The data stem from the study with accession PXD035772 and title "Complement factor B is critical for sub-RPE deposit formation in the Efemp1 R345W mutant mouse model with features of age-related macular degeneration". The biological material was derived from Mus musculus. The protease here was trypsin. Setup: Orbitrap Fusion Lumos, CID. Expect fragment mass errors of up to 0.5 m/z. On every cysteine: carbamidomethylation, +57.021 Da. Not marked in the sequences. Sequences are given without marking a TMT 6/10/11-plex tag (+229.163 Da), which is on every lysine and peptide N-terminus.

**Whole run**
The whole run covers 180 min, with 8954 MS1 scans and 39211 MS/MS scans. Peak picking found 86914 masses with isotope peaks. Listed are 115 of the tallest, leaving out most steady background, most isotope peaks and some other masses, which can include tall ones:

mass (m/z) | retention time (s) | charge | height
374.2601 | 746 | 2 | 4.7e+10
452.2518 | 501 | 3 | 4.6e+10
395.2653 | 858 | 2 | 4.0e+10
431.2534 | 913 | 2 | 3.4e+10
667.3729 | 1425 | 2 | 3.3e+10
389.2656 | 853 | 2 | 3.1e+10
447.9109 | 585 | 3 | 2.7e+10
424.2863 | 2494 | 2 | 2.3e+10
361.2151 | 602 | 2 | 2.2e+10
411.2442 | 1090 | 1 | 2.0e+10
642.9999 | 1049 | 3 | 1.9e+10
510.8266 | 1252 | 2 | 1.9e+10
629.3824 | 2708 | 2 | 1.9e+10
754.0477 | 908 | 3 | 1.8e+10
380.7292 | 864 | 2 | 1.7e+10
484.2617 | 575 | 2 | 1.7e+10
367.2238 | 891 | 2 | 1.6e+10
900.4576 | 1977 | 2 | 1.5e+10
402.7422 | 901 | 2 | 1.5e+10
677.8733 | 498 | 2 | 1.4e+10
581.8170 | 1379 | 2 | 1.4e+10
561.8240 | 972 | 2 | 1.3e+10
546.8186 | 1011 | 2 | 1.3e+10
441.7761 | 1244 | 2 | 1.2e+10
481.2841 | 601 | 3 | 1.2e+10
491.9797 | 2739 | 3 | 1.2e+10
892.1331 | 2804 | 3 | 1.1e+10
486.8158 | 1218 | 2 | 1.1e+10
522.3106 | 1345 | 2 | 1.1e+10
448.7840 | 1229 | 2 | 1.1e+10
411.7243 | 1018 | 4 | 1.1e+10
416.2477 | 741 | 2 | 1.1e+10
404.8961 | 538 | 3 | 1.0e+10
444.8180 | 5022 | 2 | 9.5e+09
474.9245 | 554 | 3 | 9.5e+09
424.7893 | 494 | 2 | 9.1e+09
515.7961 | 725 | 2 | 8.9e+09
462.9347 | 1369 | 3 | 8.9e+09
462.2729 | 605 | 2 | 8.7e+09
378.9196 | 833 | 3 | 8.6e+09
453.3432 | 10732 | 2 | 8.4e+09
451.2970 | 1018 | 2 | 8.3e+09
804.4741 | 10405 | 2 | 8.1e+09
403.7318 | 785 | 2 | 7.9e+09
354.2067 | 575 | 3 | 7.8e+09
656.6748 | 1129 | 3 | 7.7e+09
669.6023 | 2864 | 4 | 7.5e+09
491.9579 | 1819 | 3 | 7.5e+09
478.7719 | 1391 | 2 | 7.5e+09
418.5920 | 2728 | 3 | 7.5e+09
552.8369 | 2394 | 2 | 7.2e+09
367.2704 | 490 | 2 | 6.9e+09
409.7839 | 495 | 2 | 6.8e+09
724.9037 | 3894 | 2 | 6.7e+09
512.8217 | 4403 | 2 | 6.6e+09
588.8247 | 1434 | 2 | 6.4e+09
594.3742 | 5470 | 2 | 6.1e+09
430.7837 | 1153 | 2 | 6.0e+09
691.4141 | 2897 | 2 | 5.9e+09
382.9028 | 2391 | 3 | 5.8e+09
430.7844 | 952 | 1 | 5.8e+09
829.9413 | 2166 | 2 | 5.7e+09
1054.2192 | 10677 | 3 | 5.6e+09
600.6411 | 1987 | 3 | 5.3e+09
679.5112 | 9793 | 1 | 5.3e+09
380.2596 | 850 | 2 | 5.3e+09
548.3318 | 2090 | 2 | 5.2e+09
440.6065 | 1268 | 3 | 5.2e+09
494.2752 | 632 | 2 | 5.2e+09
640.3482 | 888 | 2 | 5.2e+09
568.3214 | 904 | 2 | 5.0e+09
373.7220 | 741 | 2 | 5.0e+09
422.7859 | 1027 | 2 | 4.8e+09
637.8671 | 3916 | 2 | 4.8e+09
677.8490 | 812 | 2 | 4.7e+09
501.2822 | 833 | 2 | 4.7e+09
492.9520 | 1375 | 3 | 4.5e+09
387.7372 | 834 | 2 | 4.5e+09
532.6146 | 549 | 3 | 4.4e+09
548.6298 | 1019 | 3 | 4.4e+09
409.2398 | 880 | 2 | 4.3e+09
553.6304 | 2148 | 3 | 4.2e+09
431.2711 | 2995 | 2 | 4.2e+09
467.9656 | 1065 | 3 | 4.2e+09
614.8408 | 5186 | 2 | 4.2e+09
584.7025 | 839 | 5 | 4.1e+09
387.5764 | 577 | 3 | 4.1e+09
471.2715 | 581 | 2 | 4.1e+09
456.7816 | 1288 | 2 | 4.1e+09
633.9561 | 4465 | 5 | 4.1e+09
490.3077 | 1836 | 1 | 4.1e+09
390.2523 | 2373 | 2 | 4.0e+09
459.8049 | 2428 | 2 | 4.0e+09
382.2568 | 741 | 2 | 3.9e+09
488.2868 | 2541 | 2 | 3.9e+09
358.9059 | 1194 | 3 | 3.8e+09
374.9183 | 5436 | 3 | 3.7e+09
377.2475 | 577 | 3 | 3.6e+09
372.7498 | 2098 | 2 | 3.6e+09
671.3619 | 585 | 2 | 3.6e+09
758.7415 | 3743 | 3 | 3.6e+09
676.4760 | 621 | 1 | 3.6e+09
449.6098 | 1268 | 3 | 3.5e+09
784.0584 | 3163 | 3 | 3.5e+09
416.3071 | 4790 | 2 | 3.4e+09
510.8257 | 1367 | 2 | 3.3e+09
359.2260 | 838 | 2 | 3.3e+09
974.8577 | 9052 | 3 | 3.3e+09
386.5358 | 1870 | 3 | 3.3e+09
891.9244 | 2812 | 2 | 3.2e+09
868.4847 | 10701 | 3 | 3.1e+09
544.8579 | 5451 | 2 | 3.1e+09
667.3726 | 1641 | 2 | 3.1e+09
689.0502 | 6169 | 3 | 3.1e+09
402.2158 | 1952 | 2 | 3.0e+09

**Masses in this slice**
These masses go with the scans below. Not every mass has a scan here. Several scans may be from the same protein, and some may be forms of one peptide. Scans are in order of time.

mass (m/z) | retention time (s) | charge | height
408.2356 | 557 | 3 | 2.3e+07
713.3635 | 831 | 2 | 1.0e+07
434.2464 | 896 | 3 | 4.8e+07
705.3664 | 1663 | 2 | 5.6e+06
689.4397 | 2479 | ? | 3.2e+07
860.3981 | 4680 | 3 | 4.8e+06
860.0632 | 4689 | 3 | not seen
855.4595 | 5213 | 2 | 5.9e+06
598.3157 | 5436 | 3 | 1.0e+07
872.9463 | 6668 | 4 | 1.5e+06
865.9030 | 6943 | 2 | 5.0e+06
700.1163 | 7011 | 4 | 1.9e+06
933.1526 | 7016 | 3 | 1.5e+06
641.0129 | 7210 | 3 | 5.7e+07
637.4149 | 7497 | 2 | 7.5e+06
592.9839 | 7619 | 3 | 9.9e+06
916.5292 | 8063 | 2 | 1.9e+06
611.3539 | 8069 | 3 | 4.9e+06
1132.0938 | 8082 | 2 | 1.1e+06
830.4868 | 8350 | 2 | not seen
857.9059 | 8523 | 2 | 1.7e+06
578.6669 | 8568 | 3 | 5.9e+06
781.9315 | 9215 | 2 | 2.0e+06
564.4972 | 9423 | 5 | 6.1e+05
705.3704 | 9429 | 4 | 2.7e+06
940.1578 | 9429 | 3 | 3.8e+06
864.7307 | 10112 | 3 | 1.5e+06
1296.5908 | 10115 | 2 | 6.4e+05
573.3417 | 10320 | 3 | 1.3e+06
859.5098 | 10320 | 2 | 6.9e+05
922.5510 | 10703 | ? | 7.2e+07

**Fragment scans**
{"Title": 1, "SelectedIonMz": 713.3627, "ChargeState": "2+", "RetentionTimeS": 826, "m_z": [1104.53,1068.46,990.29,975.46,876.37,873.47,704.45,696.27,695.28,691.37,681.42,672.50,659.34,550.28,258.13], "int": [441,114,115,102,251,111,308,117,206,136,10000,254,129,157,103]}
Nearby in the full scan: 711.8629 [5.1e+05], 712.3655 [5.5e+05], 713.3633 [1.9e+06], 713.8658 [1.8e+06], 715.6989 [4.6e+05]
Fragment ions: [(550.28, "y4"), (704.45, "precursor-H2O++"), (876.37, "b6"), (975.46, "b7"), (1104.53, "b8")]
Interpretation: QTSTQTVEM[+15.9949]R (fairly confident, 90%)

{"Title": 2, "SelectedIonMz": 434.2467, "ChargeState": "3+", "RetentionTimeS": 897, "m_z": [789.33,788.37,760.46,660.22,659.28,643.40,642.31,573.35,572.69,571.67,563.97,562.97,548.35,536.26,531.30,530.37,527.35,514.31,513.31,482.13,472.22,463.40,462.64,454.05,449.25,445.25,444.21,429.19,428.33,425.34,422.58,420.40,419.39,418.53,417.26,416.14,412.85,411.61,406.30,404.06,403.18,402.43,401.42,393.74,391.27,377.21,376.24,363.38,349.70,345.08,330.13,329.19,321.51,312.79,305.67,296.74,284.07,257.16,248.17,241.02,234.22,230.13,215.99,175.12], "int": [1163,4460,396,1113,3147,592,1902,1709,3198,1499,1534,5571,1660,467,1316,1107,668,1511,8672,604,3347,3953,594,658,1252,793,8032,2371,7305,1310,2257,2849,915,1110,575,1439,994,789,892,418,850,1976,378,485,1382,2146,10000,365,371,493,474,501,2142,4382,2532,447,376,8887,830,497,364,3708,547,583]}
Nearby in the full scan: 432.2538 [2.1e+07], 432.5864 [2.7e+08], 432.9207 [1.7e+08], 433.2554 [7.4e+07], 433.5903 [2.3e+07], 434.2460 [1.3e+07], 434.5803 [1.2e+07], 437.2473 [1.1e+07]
Fragment ions: [(329.19, "b1"), (376.24, "y1"), (377.21, "y1 iso1"), (416.14, "a2"), (428.33, "precursor-H2O+++"), (444.21, "b2"), (445.25, "b2 iso1"), (463.40, "b6++"), (513.31, "y2"), (514.31, "y2 iso1"), (531.30, "b3"), (642.31, "y3"), (643.40, "y3 iso1"), (659.28, "b4"), (660.22, "b4 iso1"), (788.37, "b5"), (789.33, "b5 iso1")]
Interpretation: VDSQEHK (confident, 99%)

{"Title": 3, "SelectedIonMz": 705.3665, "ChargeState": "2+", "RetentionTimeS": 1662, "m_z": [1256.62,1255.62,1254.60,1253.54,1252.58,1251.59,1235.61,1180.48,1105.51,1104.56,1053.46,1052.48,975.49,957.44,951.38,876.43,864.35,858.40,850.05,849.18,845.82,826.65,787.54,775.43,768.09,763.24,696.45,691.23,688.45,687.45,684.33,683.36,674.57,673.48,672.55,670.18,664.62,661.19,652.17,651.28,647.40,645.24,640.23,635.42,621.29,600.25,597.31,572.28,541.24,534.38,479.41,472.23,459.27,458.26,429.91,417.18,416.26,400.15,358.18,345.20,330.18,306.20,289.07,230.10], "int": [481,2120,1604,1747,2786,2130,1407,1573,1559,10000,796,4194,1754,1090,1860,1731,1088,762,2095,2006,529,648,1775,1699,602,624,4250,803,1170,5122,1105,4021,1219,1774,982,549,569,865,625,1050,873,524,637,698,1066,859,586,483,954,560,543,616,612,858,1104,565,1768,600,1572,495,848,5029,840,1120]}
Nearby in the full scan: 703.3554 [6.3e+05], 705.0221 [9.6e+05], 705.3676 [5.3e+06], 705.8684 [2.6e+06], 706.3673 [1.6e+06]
Relative to scan 1, this peptide measures about 15.99 Da lighter. Recurring here: that scan's b6, b7 and b8. Shifted by that mass: that scan's y4 to 534.38.
Fragment ions: [(289.07, "y2-NH3"), (306.20, "y2"), (330.18, "a1"), (358.18, "b1"), (459.27, "b2"), (534.38, "y4"), (635.42, "y5"), (647.40, "b4"), (696.45, "precursor-H2O++"), (763.24, "y6"), (775.43, "b5"), (858.40, "b6-H2O"), (864.35, "y7"), (876.43, "b6"), (951.38, "y8"), (957.44, "b7-H2O"), (975.49, "b7"), (1052.48, "y9"), (1053.46, "y9 iso1"), (1104.56, "b8"), (1105.51, "b8 iso1"), (1235.61, "b9")]
Interpretation: QTSTQTVEMR (confident, 99%)

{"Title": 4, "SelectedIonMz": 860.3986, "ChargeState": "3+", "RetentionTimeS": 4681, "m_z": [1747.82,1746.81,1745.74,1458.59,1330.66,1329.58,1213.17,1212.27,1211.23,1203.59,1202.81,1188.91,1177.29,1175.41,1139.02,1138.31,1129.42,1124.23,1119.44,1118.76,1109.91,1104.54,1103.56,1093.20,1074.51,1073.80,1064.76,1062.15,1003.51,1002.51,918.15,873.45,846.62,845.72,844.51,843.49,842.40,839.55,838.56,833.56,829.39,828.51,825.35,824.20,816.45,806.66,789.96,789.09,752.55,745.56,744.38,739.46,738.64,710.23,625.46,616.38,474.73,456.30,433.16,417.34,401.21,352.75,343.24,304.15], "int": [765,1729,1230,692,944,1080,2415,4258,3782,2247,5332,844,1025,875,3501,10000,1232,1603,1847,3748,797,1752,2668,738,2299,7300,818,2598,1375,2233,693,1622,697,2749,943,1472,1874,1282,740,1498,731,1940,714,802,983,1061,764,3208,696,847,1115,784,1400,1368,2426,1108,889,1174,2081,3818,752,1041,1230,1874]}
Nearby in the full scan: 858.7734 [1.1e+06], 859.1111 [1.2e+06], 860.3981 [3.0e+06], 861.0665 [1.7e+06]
Fragment ions: [(304.15, "y2"), (343.24, "b1"), (352.75, "y5++"), (417.34, "y10+++ or y6++"), (433.16, "y3"), (456.30, "b2"), (474.73, "y7++"), (616.38, "b3"), (625.46, "y10++"), (738.64, "y12++"), (744.38, "b4"), (789.09, "y13++"), (873.45, "b5"), (918.15, "y15++"), (1002.51, "b6"), (1003.51, "b6 iso1"), (1062.15, "y17++"), (1073.80, "b16++"), (1103.56, "b7"), (1104.54, "b7 iso1"), (1118.76, "y18++"), (1138.31, "b17++"), (1202.81, "b18++"), (1329.58, "b9"), (1330.66, "b9 iso1"), (1458.59, "y12-NH3"), (1745.74, "b13")]
Interpretation: LLCQEETPEATEDERDEER selected as M+1 (confident, 99%)

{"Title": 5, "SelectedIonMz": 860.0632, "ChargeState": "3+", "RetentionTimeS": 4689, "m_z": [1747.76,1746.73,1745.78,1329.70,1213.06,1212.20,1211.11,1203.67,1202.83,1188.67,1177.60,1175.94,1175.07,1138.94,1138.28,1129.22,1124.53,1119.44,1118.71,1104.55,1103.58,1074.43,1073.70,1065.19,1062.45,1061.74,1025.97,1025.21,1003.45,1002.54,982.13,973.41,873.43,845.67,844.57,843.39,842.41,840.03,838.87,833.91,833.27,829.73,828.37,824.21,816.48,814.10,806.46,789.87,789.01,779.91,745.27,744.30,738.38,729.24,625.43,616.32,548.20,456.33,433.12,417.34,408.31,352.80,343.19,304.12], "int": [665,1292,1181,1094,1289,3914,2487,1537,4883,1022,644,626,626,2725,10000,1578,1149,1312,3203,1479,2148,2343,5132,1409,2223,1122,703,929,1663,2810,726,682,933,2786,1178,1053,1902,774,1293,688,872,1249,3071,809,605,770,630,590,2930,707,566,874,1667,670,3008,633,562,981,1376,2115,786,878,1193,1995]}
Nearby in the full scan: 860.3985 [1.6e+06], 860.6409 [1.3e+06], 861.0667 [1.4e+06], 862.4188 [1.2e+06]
Fragment ions: [(304.12, "y2"), (343.19, "b1"), (352.80, "y5++"), (417.34, "y6++ or y10+++"), (433.12, "y3"), (456.33, "b2"), (548.20, "y4"), (616.32, "b3"), (625.43, "y10++"), (729.24, "y12-H2O++"), (738.38, "y12++"), (744.30, "b4"), (779.91, "y13-H2O++"), (789.01, "y13++"), (833.27, "y6"), (844.57, "y14-H2O++"), (873.43, "b5 or b13++"), (982.13, "y16++"), (1002.54, "b6"), (1003.45, "b6 iso1"), (1061.74, "y17++"), (1073.70, "b16++"), (1103.58, "b7"), (1104.55, "b7 iso1"), (1118.71, "y18++"), (1129.22, "b17-H2O++"), (1138.28, "b17++"), (1202.83, "b18++"), (1329.70, "b9"), (1745.78, "b13"), (1746.73, "b13 iso1")]
Interpretation: LLCQEETPEATEDERDEER (confident, 99%)

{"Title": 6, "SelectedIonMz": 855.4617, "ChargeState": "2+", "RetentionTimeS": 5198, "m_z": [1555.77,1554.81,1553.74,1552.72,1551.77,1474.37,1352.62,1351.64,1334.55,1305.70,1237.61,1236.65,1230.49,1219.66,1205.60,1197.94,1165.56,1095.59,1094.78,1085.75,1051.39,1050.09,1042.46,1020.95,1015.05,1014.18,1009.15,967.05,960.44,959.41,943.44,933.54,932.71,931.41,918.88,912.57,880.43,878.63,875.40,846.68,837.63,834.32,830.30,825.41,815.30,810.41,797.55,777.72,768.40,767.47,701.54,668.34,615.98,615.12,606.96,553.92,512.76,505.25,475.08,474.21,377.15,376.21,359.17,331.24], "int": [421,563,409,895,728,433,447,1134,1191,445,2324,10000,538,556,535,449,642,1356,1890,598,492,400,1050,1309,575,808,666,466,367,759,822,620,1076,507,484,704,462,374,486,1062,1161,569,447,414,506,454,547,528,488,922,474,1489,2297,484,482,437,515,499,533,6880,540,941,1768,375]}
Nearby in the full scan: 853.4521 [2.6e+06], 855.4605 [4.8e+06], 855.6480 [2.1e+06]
Fragment ions: [(331.24, "a1"), (359.17, "b1"), (376.21, "y1"), (474.21, "b2"), (475.08, "b2 iso1"), (505.25, "y2"), (668.34, "y3"), (767.47, "y4"), (768.40, "y4 iso1"), (830.30, "b6"), (846.68, "precursor-H2O++"), (880.43, "y5"), (943.44, "b7"), (1042.46, "b8"), (1165.56, "y8"), (1205.60, "b9"), (1219.66, "y9-NH3"), (1236.65, "y9"), (1237.61, "y9 iso1"), (1334.55, "b10"), (1351.64, "y10"), (1352.62, "y10 iso1")]
Interpretation: EDANGNIVYEK (confident, 99%)

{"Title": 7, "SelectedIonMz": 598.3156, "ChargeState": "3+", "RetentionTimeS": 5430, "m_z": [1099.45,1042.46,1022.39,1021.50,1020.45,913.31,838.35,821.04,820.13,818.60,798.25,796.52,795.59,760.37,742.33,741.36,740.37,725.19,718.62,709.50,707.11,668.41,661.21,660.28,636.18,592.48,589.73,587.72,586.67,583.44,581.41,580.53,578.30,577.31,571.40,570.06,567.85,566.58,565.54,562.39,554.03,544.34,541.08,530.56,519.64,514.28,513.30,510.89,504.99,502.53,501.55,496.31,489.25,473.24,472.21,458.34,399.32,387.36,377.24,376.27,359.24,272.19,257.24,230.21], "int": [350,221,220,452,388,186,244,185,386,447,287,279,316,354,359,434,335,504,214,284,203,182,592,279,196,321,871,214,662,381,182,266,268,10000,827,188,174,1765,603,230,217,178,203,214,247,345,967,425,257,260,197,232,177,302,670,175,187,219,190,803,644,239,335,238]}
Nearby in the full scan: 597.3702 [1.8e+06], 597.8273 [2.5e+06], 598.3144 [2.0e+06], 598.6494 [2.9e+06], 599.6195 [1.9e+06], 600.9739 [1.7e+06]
Fragment ions: [(359.24, "y1-NH3"), (376.27, "y1"), (377.24, "y1 iso1"), (496.31, "y2-NH3"), (510.89, "b7++"), (513.30, "y2"), (514.28, "y2 iso1"), (660.28, "y3"), (709.50, "b10++"), (760.37, "b5"), (1020.45, "b7")]
Interpretation: LDSNTMELM[+15.9949]HK (fairly confident, 85%); alternatively none of these (doubtful, 15%)

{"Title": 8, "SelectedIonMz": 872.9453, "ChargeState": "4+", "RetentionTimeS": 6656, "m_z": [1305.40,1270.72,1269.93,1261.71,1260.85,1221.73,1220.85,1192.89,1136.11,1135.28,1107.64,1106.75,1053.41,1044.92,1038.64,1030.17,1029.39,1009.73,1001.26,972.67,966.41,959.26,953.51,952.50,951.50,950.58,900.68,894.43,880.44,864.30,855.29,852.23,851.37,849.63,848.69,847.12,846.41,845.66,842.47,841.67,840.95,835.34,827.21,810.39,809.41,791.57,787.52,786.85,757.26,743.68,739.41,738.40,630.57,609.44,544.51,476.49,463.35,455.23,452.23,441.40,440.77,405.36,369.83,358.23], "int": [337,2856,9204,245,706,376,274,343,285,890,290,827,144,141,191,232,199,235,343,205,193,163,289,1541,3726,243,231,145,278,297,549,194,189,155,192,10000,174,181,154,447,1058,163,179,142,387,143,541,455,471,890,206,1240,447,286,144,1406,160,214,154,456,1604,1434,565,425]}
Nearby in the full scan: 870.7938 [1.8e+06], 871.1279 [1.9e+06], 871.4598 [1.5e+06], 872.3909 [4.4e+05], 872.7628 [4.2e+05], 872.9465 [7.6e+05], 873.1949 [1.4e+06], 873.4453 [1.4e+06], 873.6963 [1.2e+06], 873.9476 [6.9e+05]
Fragment ions: [(405.36, "b7++"), (440.77, "b8++"), (455.23, "b3"), (476.49, "b9++"), (609.44, "b5"), (738.40, "b6"), (739.41, "b6 iso1"), (743.68, "y11++"), (809.41, "b7"), (810.39, "b7 iso1"), (840.95, "y25-H2O+++"), (847.12, "y25+++"), (880.44, "b8"), (900.68, "y15++"), (951.50, "b9"), (952.50, "b9 iso1"), (972.67, "y17++"), (1001.26, "y18++"), (1106.75, "y21++ or b25-H2O++"), (1135.28, "y22++"), (1192.89, "y23++"), (1269.93, "y25++"), (1305.40, "y26++")]
Interpretation: GAPPGEAAAPGDGPGGGGSGGLSPEPSDRELVSK (confident, 99%)

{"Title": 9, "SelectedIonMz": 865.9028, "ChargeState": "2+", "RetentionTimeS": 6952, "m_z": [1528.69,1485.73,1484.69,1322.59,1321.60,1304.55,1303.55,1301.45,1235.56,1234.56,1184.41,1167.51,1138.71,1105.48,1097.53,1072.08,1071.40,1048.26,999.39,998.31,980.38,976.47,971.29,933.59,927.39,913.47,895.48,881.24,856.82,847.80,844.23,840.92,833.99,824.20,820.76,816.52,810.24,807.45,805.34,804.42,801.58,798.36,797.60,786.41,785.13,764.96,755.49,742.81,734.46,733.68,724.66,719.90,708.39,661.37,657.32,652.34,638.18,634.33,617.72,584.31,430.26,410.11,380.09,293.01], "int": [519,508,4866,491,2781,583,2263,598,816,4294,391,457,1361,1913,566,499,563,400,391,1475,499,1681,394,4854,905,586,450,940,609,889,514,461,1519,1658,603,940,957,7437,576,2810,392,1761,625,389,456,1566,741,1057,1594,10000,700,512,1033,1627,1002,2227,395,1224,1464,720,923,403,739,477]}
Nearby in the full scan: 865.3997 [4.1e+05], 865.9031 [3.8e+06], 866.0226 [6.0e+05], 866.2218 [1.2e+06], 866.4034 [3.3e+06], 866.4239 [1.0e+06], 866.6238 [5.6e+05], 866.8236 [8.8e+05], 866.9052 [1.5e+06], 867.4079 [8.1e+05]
Fragment ions: [(410.11, "y3"), (430.26, "b2"), (634.33, "b4"), (786.41, "b6-H2O"), (804.42, "b6"), (805.34, "b6 iso1"), (856.82, "precursor-H2O++"), (927.39, "y8"), (976.47, "b8"), (980.38, "y9-H2O"), (998.31, "y9"), (999.39, "y9 iso1"), (1097.53, "y10"), (1105.48, "b9"), (1234.56, "b10"), (1235.56, "b10 iso1"), (1301.45, "y12"), (1303.55, "b11-H2O"), (1304.55, "b11-H2O iso1"), (1321.60, "b11"), (1322.59, "b11 iso1"), (1484.69, "b12"), (1485.73, "b12 iso1")]
Interpretation: TVGM[+15.9949]VAGDEESYEV (confident, 99%)

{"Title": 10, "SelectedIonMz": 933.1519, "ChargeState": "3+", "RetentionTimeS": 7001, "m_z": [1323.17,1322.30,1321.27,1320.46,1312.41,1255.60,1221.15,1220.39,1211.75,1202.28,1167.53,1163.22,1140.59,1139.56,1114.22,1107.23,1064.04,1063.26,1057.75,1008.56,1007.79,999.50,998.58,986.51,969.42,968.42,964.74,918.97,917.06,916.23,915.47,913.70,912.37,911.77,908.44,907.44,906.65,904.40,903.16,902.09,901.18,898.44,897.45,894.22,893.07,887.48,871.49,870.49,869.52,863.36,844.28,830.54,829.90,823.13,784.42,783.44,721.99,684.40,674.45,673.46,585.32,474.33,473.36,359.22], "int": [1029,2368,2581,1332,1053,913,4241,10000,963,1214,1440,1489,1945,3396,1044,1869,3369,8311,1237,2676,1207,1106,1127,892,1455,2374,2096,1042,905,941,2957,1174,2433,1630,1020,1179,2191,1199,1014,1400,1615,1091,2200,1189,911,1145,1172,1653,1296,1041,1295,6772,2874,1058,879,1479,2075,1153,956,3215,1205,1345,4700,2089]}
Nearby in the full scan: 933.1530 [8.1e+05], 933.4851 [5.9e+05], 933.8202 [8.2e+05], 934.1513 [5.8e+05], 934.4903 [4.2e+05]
Fragment ions: [(359.22, "b1"), (473.36, "y2"), (474.33, "y2 iso1"), (585.32, "b3"), (673.46, "y4"), (674.45, "y4 iso1"), (684.40, "b4"), (721.99, "y11++"), (783.44, "b5"), (784.42, "b5 iso1"), (829.90, "y13++"), (870.49, "b6"), (871.49, "b6 iso1"), (887.48, "y14++"), (964.74, "y16++"), (998.58, "y7"), (1057.75, "y18++"), (1063.26, "b18++"), (1107.23, "y19++"), (1139.56, "b9"), (1140.59, "b9 iso1"), (1220.39, "y21++")]
Interpretation: EPEVVSPGDSEGCARPLDTVPK (confident, 99%)

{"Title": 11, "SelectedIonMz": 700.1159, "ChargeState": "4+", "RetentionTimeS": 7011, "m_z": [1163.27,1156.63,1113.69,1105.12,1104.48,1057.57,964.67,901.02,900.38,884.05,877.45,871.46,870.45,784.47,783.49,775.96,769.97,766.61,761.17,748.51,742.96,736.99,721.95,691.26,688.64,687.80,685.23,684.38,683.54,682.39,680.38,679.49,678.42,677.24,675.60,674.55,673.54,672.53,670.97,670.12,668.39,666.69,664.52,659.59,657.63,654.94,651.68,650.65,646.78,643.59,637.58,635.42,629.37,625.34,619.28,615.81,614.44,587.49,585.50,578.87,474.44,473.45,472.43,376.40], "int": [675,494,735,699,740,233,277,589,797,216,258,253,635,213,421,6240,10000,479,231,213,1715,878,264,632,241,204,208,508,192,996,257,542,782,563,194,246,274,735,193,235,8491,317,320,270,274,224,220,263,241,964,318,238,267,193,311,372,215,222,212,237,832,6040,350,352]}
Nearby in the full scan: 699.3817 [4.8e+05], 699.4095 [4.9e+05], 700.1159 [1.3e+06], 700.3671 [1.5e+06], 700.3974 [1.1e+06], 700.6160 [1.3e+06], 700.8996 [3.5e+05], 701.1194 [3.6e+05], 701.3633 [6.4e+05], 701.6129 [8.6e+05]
The same neutral mass as scan 10, in a different charge state and at about the same time. Recurring here: scan 10's b4, b5, b6, y2, y11++, y16++ and y18++.
Fragment ions: [(376.40, "y1"), (473.45, "y2"), (474.44, "y2 iso1"), (643.59, "y16+++"), (684.38, "b4"), (685.23, "b4 iso1"), (721.95, "y11++"), (783.49, "b5"), (784.47, "b5 iso1"), (870.45, "b6"), (871.46, "b6 iso1"), (964.67, "y16++"), (1057.57, "y18++"), (1113.69, "b19++")]
Interpretation: EPEVVSPGDSEGCARPLDTVPK (fairly confident, 90%)

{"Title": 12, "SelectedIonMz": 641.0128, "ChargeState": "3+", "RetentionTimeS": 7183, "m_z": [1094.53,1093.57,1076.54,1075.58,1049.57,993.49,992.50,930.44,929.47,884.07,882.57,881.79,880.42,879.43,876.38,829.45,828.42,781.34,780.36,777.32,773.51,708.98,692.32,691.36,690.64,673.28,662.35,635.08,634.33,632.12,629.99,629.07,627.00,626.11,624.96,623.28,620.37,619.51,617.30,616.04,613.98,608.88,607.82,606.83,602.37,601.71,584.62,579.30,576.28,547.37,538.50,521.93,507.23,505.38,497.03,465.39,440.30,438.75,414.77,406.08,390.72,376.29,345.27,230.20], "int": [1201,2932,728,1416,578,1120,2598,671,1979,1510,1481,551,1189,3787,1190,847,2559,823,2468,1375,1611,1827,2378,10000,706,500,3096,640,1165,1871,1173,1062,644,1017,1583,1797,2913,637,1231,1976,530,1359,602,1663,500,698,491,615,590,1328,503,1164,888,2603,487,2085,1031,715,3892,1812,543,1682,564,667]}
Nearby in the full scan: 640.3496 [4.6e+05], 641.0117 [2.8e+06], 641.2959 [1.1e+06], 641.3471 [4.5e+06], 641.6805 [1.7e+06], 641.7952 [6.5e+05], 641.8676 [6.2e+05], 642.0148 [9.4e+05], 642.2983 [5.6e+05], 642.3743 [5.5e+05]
Fragment ions: [(376.29, "y1"), (390.72, "b4++"), (414.77, "y5++"), (440.30, "b2-NH3 or b5++"), (465.39, "y6++"), (497.03, "b6++"), (505.38, "y2"), (521.93, "y7++"), (538.50, "b7-H2O++"), (547.37, "b7++"), (606.83, "b8-H2O++"), (616.04, "b8++"), (617.30, "b3"), (634.33, "y3"), (673.28, "y4-H2O"), (691.36, "y4"), (692.32, "y4 iso1"), (708.98, "b10++"), (773.51, "b11++"), (780.36, "b4"), (781.34, "b4 iso1"), (828.42, "y5"), (829.45, "y5 iso1"), (879.43, "b5"), (880.42, "b5 iso1"), (929.47, "y6"), (930.44, "y6 iso1"), (992.50, "b6"), (993.49, "b6 iso1"), (1075.58, "b7-H2O"), (1093.57, "b7"), (1094.53, "b7 iso1")]
Interpretation: NLCYVITHGEEK (confident, 99%)

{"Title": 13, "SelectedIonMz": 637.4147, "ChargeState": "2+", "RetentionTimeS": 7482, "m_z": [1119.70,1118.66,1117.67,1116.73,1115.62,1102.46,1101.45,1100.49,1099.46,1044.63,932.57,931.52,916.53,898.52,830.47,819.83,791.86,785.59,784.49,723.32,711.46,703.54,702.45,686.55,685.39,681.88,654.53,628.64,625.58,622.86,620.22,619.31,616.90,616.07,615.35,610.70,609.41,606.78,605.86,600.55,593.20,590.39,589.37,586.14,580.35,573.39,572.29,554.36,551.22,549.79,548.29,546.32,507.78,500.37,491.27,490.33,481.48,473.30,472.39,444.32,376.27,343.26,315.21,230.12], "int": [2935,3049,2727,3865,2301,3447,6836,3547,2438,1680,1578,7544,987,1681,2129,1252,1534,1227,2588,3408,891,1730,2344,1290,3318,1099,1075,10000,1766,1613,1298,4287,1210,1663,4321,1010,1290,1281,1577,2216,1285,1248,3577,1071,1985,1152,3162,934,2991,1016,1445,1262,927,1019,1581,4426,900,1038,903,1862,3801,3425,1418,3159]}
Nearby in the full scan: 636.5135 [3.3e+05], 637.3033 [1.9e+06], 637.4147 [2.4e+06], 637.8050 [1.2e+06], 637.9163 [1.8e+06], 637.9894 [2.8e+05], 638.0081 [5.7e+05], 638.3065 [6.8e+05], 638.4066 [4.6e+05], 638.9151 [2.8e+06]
Fragment ions: [(315.21, "a1"), (343.26, "b1"), (376.27, "y1"), (444.32, "b2"), (472.39, "y2-H2O"), (473.30, "y2-NH3"), (490.33, "y2"), (491.27, "y2 iso1"), (554.36, "b3-H2O"), (572.29, "b3"), (573.39, "b3 iso1"), (589.37, "y3"), (590.39, "y3 iso1"), (628.64, "precursor-H2O++"), (685.39, "b4"), (686.55, "b4 iso1"), (702.45, "y4"), (784.49, "b5"), (785.59, "b5 iso1"), (830.47, "y5"), (898.52, "b6"), (931.52, "y6"), (932.57, "y6 iso1")]
Interpretation: LTQLVNK (confident, 99%)

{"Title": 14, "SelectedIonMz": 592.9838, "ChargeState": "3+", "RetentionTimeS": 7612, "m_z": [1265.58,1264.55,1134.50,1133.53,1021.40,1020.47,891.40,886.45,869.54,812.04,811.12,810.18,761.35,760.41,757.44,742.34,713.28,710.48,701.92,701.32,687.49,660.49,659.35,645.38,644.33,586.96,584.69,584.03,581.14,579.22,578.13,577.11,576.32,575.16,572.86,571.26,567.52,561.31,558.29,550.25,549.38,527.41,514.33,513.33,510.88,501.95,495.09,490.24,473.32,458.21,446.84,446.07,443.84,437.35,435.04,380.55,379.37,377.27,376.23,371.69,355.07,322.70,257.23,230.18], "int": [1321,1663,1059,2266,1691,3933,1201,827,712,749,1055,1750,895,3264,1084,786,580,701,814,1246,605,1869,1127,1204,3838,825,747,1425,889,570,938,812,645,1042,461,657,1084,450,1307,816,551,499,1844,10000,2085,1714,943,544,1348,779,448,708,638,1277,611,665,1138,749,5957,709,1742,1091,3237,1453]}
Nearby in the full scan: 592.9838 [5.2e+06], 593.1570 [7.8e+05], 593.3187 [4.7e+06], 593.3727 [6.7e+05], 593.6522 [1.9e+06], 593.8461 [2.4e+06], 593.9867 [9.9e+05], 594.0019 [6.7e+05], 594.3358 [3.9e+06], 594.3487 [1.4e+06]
Against scan 7, the neutral mass is about 16.00 Da lighter. The peaks in common include scan 7's b5, b7, b7++, y1 and y2. Moved by the same mass, divided by the ion's charge: scan 7's b10++ to 701.32, y3 to 644.33.
Fragment ions: [(257.23, "y2++"), (322.70, "y3++"), (371.69, "b5-H2O++"), (376.23, "y1"), (377.27, "y1 iso1"), (379.37, "y4++"), (437.35, "b6-H2O++"), (443.84, "y5++"), (458.21, "b2"), (510.88, "b7++"), (513.33, "y2"), (514.33, "y2 iso1"), (527.41, "b3-H2O"), (558.29, "b8-H2O++"), (567.52, "b8++"), (586.96, "precursor-H2O+++"), (644.33, "y3"), (645.38, "y3 iso1"), (659.35, "b4"), (660.49, "y9++"), (701.32, "b10++"), (742.34, "b5-H2O"), (757.44, "y4"), (760.41, "b5"), (761.35, "b5 iso1"), (886.45, "y5"), (891.40, "b6"), (1020.47, "b7"), (1021.40, "b7 iso1"), (1133.53, "b8"), (1134.50, "b8 iso1"), (1264.55, "b9"), (1265.58, "b9 iso1")]
Interpretation: LDSNTMELMHK (confident, 99%)

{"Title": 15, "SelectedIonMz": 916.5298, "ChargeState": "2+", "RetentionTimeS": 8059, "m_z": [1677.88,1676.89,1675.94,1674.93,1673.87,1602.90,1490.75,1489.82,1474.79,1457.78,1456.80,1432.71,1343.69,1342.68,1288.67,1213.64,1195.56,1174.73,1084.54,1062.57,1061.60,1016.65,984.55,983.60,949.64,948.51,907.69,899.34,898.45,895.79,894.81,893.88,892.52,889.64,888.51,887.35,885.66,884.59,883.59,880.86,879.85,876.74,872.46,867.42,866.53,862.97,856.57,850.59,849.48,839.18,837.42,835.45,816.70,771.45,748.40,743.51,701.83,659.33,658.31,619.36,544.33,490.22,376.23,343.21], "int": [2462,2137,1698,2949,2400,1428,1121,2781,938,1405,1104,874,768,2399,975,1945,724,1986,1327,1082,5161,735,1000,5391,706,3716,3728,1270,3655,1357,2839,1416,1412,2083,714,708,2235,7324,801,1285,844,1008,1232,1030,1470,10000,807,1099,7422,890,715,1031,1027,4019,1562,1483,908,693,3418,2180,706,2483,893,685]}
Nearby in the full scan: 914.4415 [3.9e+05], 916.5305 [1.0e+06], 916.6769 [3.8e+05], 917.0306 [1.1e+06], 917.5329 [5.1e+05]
Fragment ions: [(343.21, "b1"), (376.23, "y1"), (490.22, "y2"), (544.33, "b4"), (619.36, "y3"), (658.31, "b5"), (659.33, "b5 iso1"), (748.40, "y4"), (771.45, "b6"), (849.48, "y5"), (850.59, "y5 iso1"), (856.57, "a7"), (866.53, "b7-H2O"), (867.42, "b7-H2O iso1"), (884.59, "b7"), (885.66, "b7 iso1"), (907.69, "precursor-H2O++"), (948.51, "y6"), (949.64, "y6 iso1"), (983.60, "b8"), (984.55, "b8 iso1"), (1061.60, "y7"), (1062.57, "y7 iso1"), (1084.54, "b9"), (1174.73, "y8"), (1195.56, "b10-H2O"), (1213.64, "b10"), (1288.67, "y9"), (1342.68, "b11"), (1343.69, "b11 iso1"), (1432.71, "y11"), (1456.80, "b12"), (1489.82, "y12"), (1490.75, "y12 iso1")]
Interpretation: LGGSNILVTEENK (confident, 99%)

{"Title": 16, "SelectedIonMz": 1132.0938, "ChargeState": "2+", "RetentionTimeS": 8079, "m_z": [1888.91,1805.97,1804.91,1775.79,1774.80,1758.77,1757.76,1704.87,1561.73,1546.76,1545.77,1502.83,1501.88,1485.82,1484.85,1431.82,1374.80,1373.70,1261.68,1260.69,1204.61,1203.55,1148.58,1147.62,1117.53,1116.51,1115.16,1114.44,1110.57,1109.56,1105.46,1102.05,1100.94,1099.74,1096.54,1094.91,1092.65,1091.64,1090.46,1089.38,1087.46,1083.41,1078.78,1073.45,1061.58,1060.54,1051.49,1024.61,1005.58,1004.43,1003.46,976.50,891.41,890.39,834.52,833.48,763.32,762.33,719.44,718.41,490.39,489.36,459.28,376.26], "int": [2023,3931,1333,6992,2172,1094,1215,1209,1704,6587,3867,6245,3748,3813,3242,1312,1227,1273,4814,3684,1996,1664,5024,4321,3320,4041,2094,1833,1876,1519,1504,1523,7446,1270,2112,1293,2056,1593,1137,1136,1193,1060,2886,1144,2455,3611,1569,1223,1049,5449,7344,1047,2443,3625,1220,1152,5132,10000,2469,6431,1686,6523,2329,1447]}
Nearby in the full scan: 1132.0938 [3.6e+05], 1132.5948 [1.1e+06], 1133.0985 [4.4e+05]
Fragment ions: [(376.26, "y1"), (459.28, "b2"), (489.36, "y2"), (490.39, "y2 iso1"), (718.41, "y4"), (719.44, "y4 iso1"), (762.33, "b5"), (763.32, "b5 iso1"), (833.48, "y5"), (890.39, "b6"), (891.41, "b6 iso1"), (1003.46, "b7 or y7"), (1060.54, "y8"), (1061.58, "y8 iso1"), (1116.51, "b8"), (1117.53, "b8 iso1"), (1147.62, "y9"), (1203.55, "b9"), (1260.69, "y10"), (1373.70, "y11"), (1374.80, "y11 iso1"), (1484.85, "y12-NH3"), (1501.88, "y12"), (1545.77, "b13"), (1757.76, "b15-NH3"), (1758.77, "b15-NH3 iso1"), (1774.80, "b15"), (1804.91, "y15")]
Interpretation: NDTSDQIISGGIDNDIK (confident, 99%)

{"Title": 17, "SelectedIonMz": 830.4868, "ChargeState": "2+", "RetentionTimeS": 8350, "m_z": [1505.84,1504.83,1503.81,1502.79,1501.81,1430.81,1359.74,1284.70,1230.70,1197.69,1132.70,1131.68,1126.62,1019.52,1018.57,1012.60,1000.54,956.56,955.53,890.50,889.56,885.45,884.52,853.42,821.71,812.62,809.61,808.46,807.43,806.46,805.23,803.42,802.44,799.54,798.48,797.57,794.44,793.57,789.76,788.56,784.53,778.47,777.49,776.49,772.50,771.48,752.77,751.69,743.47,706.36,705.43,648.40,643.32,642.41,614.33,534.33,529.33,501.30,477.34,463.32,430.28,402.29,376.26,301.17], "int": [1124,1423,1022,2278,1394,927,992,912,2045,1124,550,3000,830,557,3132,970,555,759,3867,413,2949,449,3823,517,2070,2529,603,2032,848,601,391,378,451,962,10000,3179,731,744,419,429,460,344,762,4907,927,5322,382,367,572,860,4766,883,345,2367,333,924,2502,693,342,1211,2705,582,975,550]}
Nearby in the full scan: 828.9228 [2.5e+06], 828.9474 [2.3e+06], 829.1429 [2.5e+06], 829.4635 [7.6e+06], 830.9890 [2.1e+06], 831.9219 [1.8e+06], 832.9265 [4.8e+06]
Fragment ions: [(301.17, "b1"), (376.26, "y1"), (402.29, "a2"), (430.28, "b2"), (463.32, "y2"), (501.30, "a3"), (529.33, "b3"), (534.33, "y3"), (614.33, "a4"), (642.41, "b4"), (643.32, "b4 iso1"), (648.40, "y4"), (705.43, "y5"), (706.36, "y5 iso1"), (743.47, "a5"), (771.48, "b5"), (772.50, "b5 iso1"), (776.49, "y6"), (777.49, "y6 iso1"), (821.71, "precursor-H2O++"), (884.52, "b6"), (885.45, "b6 iso1"), (889.56, "y7"), (890.50, "y7 iso1"), (955.53, "b7"), (956.56, "b7 iso1"), (1000.54, "y8-H2O"), (1012.60, "b8"), (1018.57, "y8"), (1019.52, "y8 iso1"), (1126.62, "b9"), (1131.68, "y9"), (1132.70, "y9 iso1"), (1197.69, "b10"), (1230.70, "y10"), (1284.70, "b11"), (1359.74, "y11")]
Interpretation: AEVLELAGNASK (confident, 99%)

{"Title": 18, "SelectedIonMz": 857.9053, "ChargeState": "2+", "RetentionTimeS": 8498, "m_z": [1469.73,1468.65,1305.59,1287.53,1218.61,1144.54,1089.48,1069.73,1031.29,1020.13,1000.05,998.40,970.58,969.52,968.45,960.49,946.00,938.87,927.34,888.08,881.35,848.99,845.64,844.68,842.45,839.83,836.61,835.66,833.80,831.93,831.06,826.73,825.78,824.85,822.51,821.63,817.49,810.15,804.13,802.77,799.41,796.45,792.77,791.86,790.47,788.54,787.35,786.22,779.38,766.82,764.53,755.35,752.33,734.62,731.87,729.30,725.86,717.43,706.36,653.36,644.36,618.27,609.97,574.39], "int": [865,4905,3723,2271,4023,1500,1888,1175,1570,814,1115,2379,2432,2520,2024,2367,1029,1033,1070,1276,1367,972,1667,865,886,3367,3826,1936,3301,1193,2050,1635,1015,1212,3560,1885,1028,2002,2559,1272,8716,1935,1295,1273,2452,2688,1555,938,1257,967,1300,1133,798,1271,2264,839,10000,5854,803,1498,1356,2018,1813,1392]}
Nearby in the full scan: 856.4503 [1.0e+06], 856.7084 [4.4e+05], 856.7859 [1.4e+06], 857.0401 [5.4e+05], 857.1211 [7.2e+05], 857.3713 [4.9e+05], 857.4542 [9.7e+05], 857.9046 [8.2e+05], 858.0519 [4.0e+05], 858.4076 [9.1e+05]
Relative to scan 9, the neutral mass is about 15.99 Da lighter. Recurring here: that scan's y8 and y9. Shifted by that mass: scan 9's b4 to 618.27, b6 to 788.54, b8 to 960.49, b9 to 1089.48, b10 to 1218.61.
Fragment ions: [(618.27, "b4"), (717.43, "b5"), (755.35, "y6"), (788.54, "b6"), (817.49, "a7"), (848.99, "precursor-H2O++"), (927.34, "y8"), (960.49, "b8"), (998.40, "y9"), (1089.48, "b9"), (1218.61, "b10"), (1287.53, "b11-H2O"), (1305.59, "b11"), (1468.65, "b12"), (1469.73, "b12 iso1")]
Interpretation: TVGMVAGDEESYEV (confident, 99%)

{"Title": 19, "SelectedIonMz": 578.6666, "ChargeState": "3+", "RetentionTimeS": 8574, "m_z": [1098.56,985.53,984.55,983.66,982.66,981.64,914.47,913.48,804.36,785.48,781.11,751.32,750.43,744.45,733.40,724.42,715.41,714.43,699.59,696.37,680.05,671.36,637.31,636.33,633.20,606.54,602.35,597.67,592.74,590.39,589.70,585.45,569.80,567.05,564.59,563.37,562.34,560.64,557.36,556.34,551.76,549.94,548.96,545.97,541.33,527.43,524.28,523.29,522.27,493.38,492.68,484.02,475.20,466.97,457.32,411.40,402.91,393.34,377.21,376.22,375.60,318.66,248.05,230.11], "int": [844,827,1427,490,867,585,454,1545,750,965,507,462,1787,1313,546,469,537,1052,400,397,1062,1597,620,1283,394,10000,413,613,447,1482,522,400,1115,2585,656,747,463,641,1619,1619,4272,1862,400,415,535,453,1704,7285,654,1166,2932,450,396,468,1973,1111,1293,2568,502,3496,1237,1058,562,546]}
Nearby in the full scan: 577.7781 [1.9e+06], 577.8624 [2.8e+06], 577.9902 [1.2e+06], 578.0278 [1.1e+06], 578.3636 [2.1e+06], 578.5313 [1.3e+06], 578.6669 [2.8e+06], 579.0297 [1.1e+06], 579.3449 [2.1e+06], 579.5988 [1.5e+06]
Fragment ions: [(318.66, "y3++"), (375.60, "y4++"), (376.22, "y1"), (377.21, "y1 iso1"), (393.34, "b5++"), (411.40, "y5++"), (457.32, "b6++"), (475.20, "y6++"), (492.68, "b7++"), (523.29, "y2"), (524.28, "y2 iso1"), (549.94, "b8++"), (557.36, "a3"), (585.45, "b3"), (606.54, "b9++"), (636.33, "y3"), (637.31, "y3 iso1"), (680.05, "b10++"), (714.43, "b4"), (715.41, "b4 iso1"), (733.40, "y4-NH3"), (750.43, "y4"), (751.32, "y4 iso1"), (785.48, "b5"), (913.48, "b6"), (914.47, "b6 iso1"), (984.55, "b7"), (985.53, "b7 iso1"), (1098.56, "b8")]
Interpretation: LLEEAQANIM[+15.9949]K (confident, 99%)

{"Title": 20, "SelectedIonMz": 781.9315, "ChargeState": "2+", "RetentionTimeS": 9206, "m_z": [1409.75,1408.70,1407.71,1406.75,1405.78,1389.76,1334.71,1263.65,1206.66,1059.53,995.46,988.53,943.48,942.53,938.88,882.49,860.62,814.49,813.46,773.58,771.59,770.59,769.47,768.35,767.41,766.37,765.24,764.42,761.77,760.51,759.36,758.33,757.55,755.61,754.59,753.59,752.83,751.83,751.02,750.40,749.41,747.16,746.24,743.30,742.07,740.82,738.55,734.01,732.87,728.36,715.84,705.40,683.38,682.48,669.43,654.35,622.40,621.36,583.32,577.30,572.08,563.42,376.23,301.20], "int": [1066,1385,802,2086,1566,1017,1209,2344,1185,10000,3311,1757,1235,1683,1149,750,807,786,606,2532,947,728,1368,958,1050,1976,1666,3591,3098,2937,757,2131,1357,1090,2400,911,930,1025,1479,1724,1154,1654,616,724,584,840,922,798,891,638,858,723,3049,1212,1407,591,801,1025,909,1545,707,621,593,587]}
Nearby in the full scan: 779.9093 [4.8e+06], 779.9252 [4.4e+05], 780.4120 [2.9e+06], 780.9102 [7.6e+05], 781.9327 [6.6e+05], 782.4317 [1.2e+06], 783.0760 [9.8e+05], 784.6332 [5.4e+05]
Fragment ions: [(301.20, "b1"), (583.32, "b4"), (621.36, "y5"), (654.35, "a5"), (682.48, "b5"), (750.40, "y6"), (813.46, "b6"), (942.53, "b7"), (943.48, "b7 iso1")]
Interpretation: AGPQVMEVTVFR (leaning, 75%); alternatively none of these (doubtful, 25%)

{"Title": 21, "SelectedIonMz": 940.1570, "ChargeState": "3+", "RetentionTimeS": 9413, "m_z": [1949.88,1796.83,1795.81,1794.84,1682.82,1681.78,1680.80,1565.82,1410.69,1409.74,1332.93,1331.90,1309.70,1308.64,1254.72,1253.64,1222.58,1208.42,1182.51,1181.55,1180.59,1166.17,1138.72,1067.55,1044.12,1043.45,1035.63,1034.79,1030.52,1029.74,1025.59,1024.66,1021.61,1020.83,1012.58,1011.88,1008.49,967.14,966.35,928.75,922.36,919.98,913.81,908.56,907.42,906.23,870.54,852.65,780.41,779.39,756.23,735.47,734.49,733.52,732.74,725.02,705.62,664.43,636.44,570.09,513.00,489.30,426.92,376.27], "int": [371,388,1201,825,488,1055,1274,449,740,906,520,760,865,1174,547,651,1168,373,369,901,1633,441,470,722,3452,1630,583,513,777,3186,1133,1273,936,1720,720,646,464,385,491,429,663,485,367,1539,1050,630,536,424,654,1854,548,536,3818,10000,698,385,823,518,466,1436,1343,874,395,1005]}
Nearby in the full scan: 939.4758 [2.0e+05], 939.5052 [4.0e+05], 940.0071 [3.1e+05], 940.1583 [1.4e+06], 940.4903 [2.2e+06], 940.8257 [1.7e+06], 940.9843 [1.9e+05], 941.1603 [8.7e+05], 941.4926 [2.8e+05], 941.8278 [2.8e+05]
Fragment ions: [(376.27, "y1"), (489.30, "y2"), (513.00, "y7++"), (570.09, "y8++"), (636.44, "y3"), (664.43, "b4"), (705.62, "y11++ or b10++"), (725.02, "b11-H2O++"), (733.52, "y4"), (734.49, "y4 iso1"), (779.39, "b5"), (780.41, "b5 iso1"), (870.54, "y5"), (907.42, "b6"), (1020.83, "y16++"), (1024.66, "y7"), (1043.45, "b17++"), (1067.55, "b7"), (1138.72, "y8"), (1180.59, "b8"), (1181.55, "b8 iso1"), (1222.58, "b20++"), (1253.64, "y9"), (1254.72, "y9 iso1"), (1308.64, "b9"), (1309.70, "b9 iso1"), (1409.74, "y11 or b10"), (1565.82, "b12"), (1680.80, "b13"), (1681.78, "b13 iso1"), (1794.84, "b14")]
Interpretation: GYTLDQCIQTGVDNPGHPFIK (confident, 99%)

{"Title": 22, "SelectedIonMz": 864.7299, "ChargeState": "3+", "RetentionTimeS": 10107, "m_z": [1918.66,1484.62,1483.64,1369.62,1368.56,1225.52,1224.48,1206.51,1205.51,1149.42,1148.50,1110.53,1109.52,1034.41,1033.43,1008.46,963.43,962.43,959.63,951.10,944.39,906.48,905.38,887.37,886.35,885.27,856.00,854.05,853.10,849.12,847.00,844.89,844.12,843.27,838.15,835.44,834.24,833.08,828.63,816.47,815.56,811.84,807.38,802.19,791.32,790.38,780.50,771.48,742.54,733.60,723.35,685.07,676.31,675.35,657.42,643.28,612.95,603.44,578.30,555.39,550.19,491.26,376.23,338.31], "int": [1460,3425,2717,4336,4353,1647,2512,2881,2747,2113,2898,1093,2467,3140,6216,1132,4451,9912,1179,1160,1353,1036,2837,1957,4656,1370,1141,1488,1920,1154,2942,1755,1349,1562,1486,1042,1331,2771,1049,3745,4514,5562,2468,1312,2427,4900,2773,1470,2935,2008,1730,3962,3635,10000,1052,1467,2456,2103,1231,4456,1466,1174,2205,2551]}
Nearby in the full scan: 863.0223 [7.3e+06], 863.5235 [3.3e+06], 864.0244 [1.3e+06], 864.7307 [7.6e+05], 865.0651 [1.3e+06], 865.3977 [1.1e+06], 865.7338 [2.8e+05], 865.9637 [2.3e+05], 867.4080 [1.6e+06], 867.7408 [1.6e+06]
Fragment ions: [(338.31, "y4++"), (376.23, "y1"), (491.26, "y2"), (555.39, "y8++"), (578.30, "y3"), (603.44, "b11++"), (612.95, "y9++"), (643.28, "b5"), (657.42, "y4-H2O"), (675.35, "y4"), (676.31, "y4 iso1"), (685.07, "b12++"), (742.54, "b13++"), (771.48, "y12-H2O++"), (780.50, "y12++"), (790.38, "y5"), (791.32, "y5 iso1"), (815.56, "b14++ or b7"), (886.35, "b8"), (905.38, "y6"), (906.48, "y6 iso1"), (944.39, "y7-H2O"), (959.63, "b17++"), (962.43, "y7"), (963.43, "y7 iso1"), (1033.43, "b9"), (1034.41, "b9 iso1"), (1109.52, "y8"), (1110.53, "y8 iso1"), (1148.50, "b10"), (1149.42, "b10 iso1"), (1205.51, "b11"), (1206.51, "y9-H2O"), (1224.48, "y9"), (1225.52, "y9 iso1"), (1368.56, "b12"), (1369.62, "b12 iso1"), (1483.64, "b13")]
Interpretation: IGGDAGDAFDGYDFGDDPSDK (confident, 99%)

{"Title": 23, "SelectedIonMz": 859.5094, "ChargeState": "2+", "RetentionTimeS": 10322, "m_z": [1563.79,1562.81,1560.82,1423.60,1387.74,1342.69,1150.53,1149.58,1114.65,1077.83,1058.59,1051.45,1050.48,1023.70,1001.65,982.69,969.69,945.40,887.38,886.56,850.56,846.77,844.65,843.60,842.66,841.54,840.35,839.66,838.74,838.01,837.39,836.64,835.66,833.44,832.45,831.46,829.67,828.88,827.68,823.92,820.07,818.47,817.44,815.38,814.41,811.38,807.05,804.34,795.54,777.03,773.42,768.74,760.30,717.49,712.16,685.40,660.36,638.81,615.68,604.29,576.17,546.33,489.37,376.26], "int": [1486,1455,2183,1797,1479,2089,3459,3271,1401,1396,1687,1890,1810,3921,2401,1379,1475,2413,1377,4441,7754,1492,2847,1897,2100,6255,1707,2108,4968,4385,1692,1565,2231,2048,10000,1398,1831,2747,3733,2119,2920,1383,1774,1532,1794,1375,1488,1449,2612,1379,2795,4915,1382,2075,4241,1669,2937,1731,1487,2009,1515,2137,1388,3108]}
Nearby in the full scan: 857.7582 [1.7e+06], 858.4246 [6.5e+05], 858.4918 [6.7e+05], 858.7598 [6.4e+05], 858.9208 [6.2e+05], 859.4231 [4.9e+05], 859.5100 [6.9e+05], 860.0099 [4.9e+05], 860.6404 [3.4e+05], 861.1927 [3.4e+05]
Fragment ions: [(376.26, "y1"), (489.37, "y2"), (546.33, "y3"), (604.29, "b4"), (660.36, "y4"), (717.49, "b5"), (773.42, "y5"), (814.41, "b6-H2O"), (832.45, "b6"), (833.44, "b6 iso1"), (850.56, "precursor-H2O++"), (886.56, "y6"), (887.38, "y6 iso1"), (945.40, "b7"), (1001.65, "y7"), (1058.59, "b8"), (1114.65, "y8"), (1342.69, "b11"), (1387.74, "y11")]
Interpretation: TSGELDIINGLK (confident, 99%)

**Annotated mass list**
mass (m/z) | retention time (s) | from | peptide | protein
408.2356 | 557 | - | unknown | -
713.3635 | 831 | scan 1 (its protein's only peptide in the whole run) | QTSTQTVEM[+15.9949]R | Kank1 (rests on one peptide)
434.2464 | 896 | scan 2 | VDSQEHK | Crybb2
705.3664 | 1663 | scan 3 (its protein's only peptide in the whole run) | QTSTQTVEMR | Kank1 (rests on one peptide)
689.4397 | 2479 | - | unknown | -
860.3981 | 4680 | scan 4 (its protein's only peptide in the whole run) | LLCQEETPEATEDERDEER selected as M+1 | Mettl16 (rests on one peptide)
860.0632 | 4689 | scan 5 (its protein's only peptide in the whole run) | LLCQEETPEATEDERDEER | Mettl16 (rests on one peptide)
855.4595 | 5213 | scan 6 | EDANGNIVYEK | Gpnmb
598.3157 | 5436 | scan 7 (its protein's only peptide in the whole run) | LDSNTMELM[+15.9949]HK | Mmp3 (or a close relative) (rests on one peptide)
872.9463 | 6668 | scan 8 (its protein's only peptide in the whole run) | GAPPGEAAAPGDGPGGGGSGGLSPEPSDRELVSK | Stbd1 (rests on one peptide)
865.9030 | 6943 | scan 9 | TVGM[+15.9949]VAGDEESYEV | Ckmt2
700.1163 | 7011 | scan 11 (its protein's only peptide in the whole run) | EPEVVSPGDSEGCARPLDTVPK | Tbc1d2 (rests on one peptide)
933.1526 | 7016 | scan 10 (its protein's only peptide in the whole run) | EPEVVSPGDSEGCARPLDTVPK | Tbc1d2 (rests on one peptide)
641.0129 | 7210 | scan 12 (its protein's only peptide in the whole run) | NLCYVITHGEEK | Myl10 (rests on one peptide)
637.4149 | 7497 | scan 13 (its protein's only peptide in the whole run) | LTQLVNK | Mtx3 (rests on one peptide)
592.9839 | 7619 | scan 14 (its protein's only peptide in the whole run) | LDSNTMELMHK | Mmp3 (or a close relative) (rests on one peptide)
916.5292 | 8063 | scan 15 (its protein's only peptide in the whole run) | LGGSNILVTEENK | Wwp1 (rests on one peptide)
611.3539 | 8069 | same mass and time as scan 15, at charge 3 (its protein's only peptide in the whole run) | LGGSNILVTEENK | Wwp1 (rests on one peptide)
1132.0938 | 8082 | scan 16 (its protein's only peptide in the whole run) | NDTSDQIISGGIDNDIK | Snrnp40 (rests on one peptide)
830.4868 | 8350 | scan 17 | AEVLELAGNASK | H2az1 (or a close relative)
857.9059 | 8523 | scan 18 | TVGMVAGDEESYEV | Ckmt2
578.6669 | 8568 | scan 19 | LLEEAQANIM[+15.9949]K | Skt
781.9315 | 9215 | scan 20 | AGPQVMEVTVFR (uncertain) | Gpnmb, if the peptide is right
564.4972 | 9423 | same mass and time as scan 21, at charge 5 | GYTLDQCIQTGVDNPGHPFIK | Ckmt2
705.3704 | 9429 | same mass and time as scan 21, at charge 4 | GYTLDQCIQTGVDNPGHPFIK | Ckmt2
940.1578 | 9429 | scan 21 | GYTLDQCIQTGVDNPGHPFIK | Ckmt2
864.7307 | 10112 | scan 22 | IGGDAGDAFDGYDFGDDPSDK | Fgg
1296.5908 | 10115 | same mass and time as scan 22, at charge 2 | IGGDAGDAFDGYDFGDDPSDK | Fgg
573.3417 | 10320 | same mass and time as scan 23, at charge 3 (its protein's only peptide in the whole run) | TSGELDIINGLK | Usp16 (rests on one peptide)
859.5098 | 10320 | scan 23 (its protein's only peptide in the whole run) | TSGELDIINGLK | Usp16 (rests on one peptide)
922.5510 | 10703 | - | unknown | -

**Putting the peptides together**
- Scans 9, 18 and 21: 2 peptides of Creatine kinase S-type, mitochondrial (Ckmt2, Q6P8J7). These scans cover residues 84-118 of its 419 residues.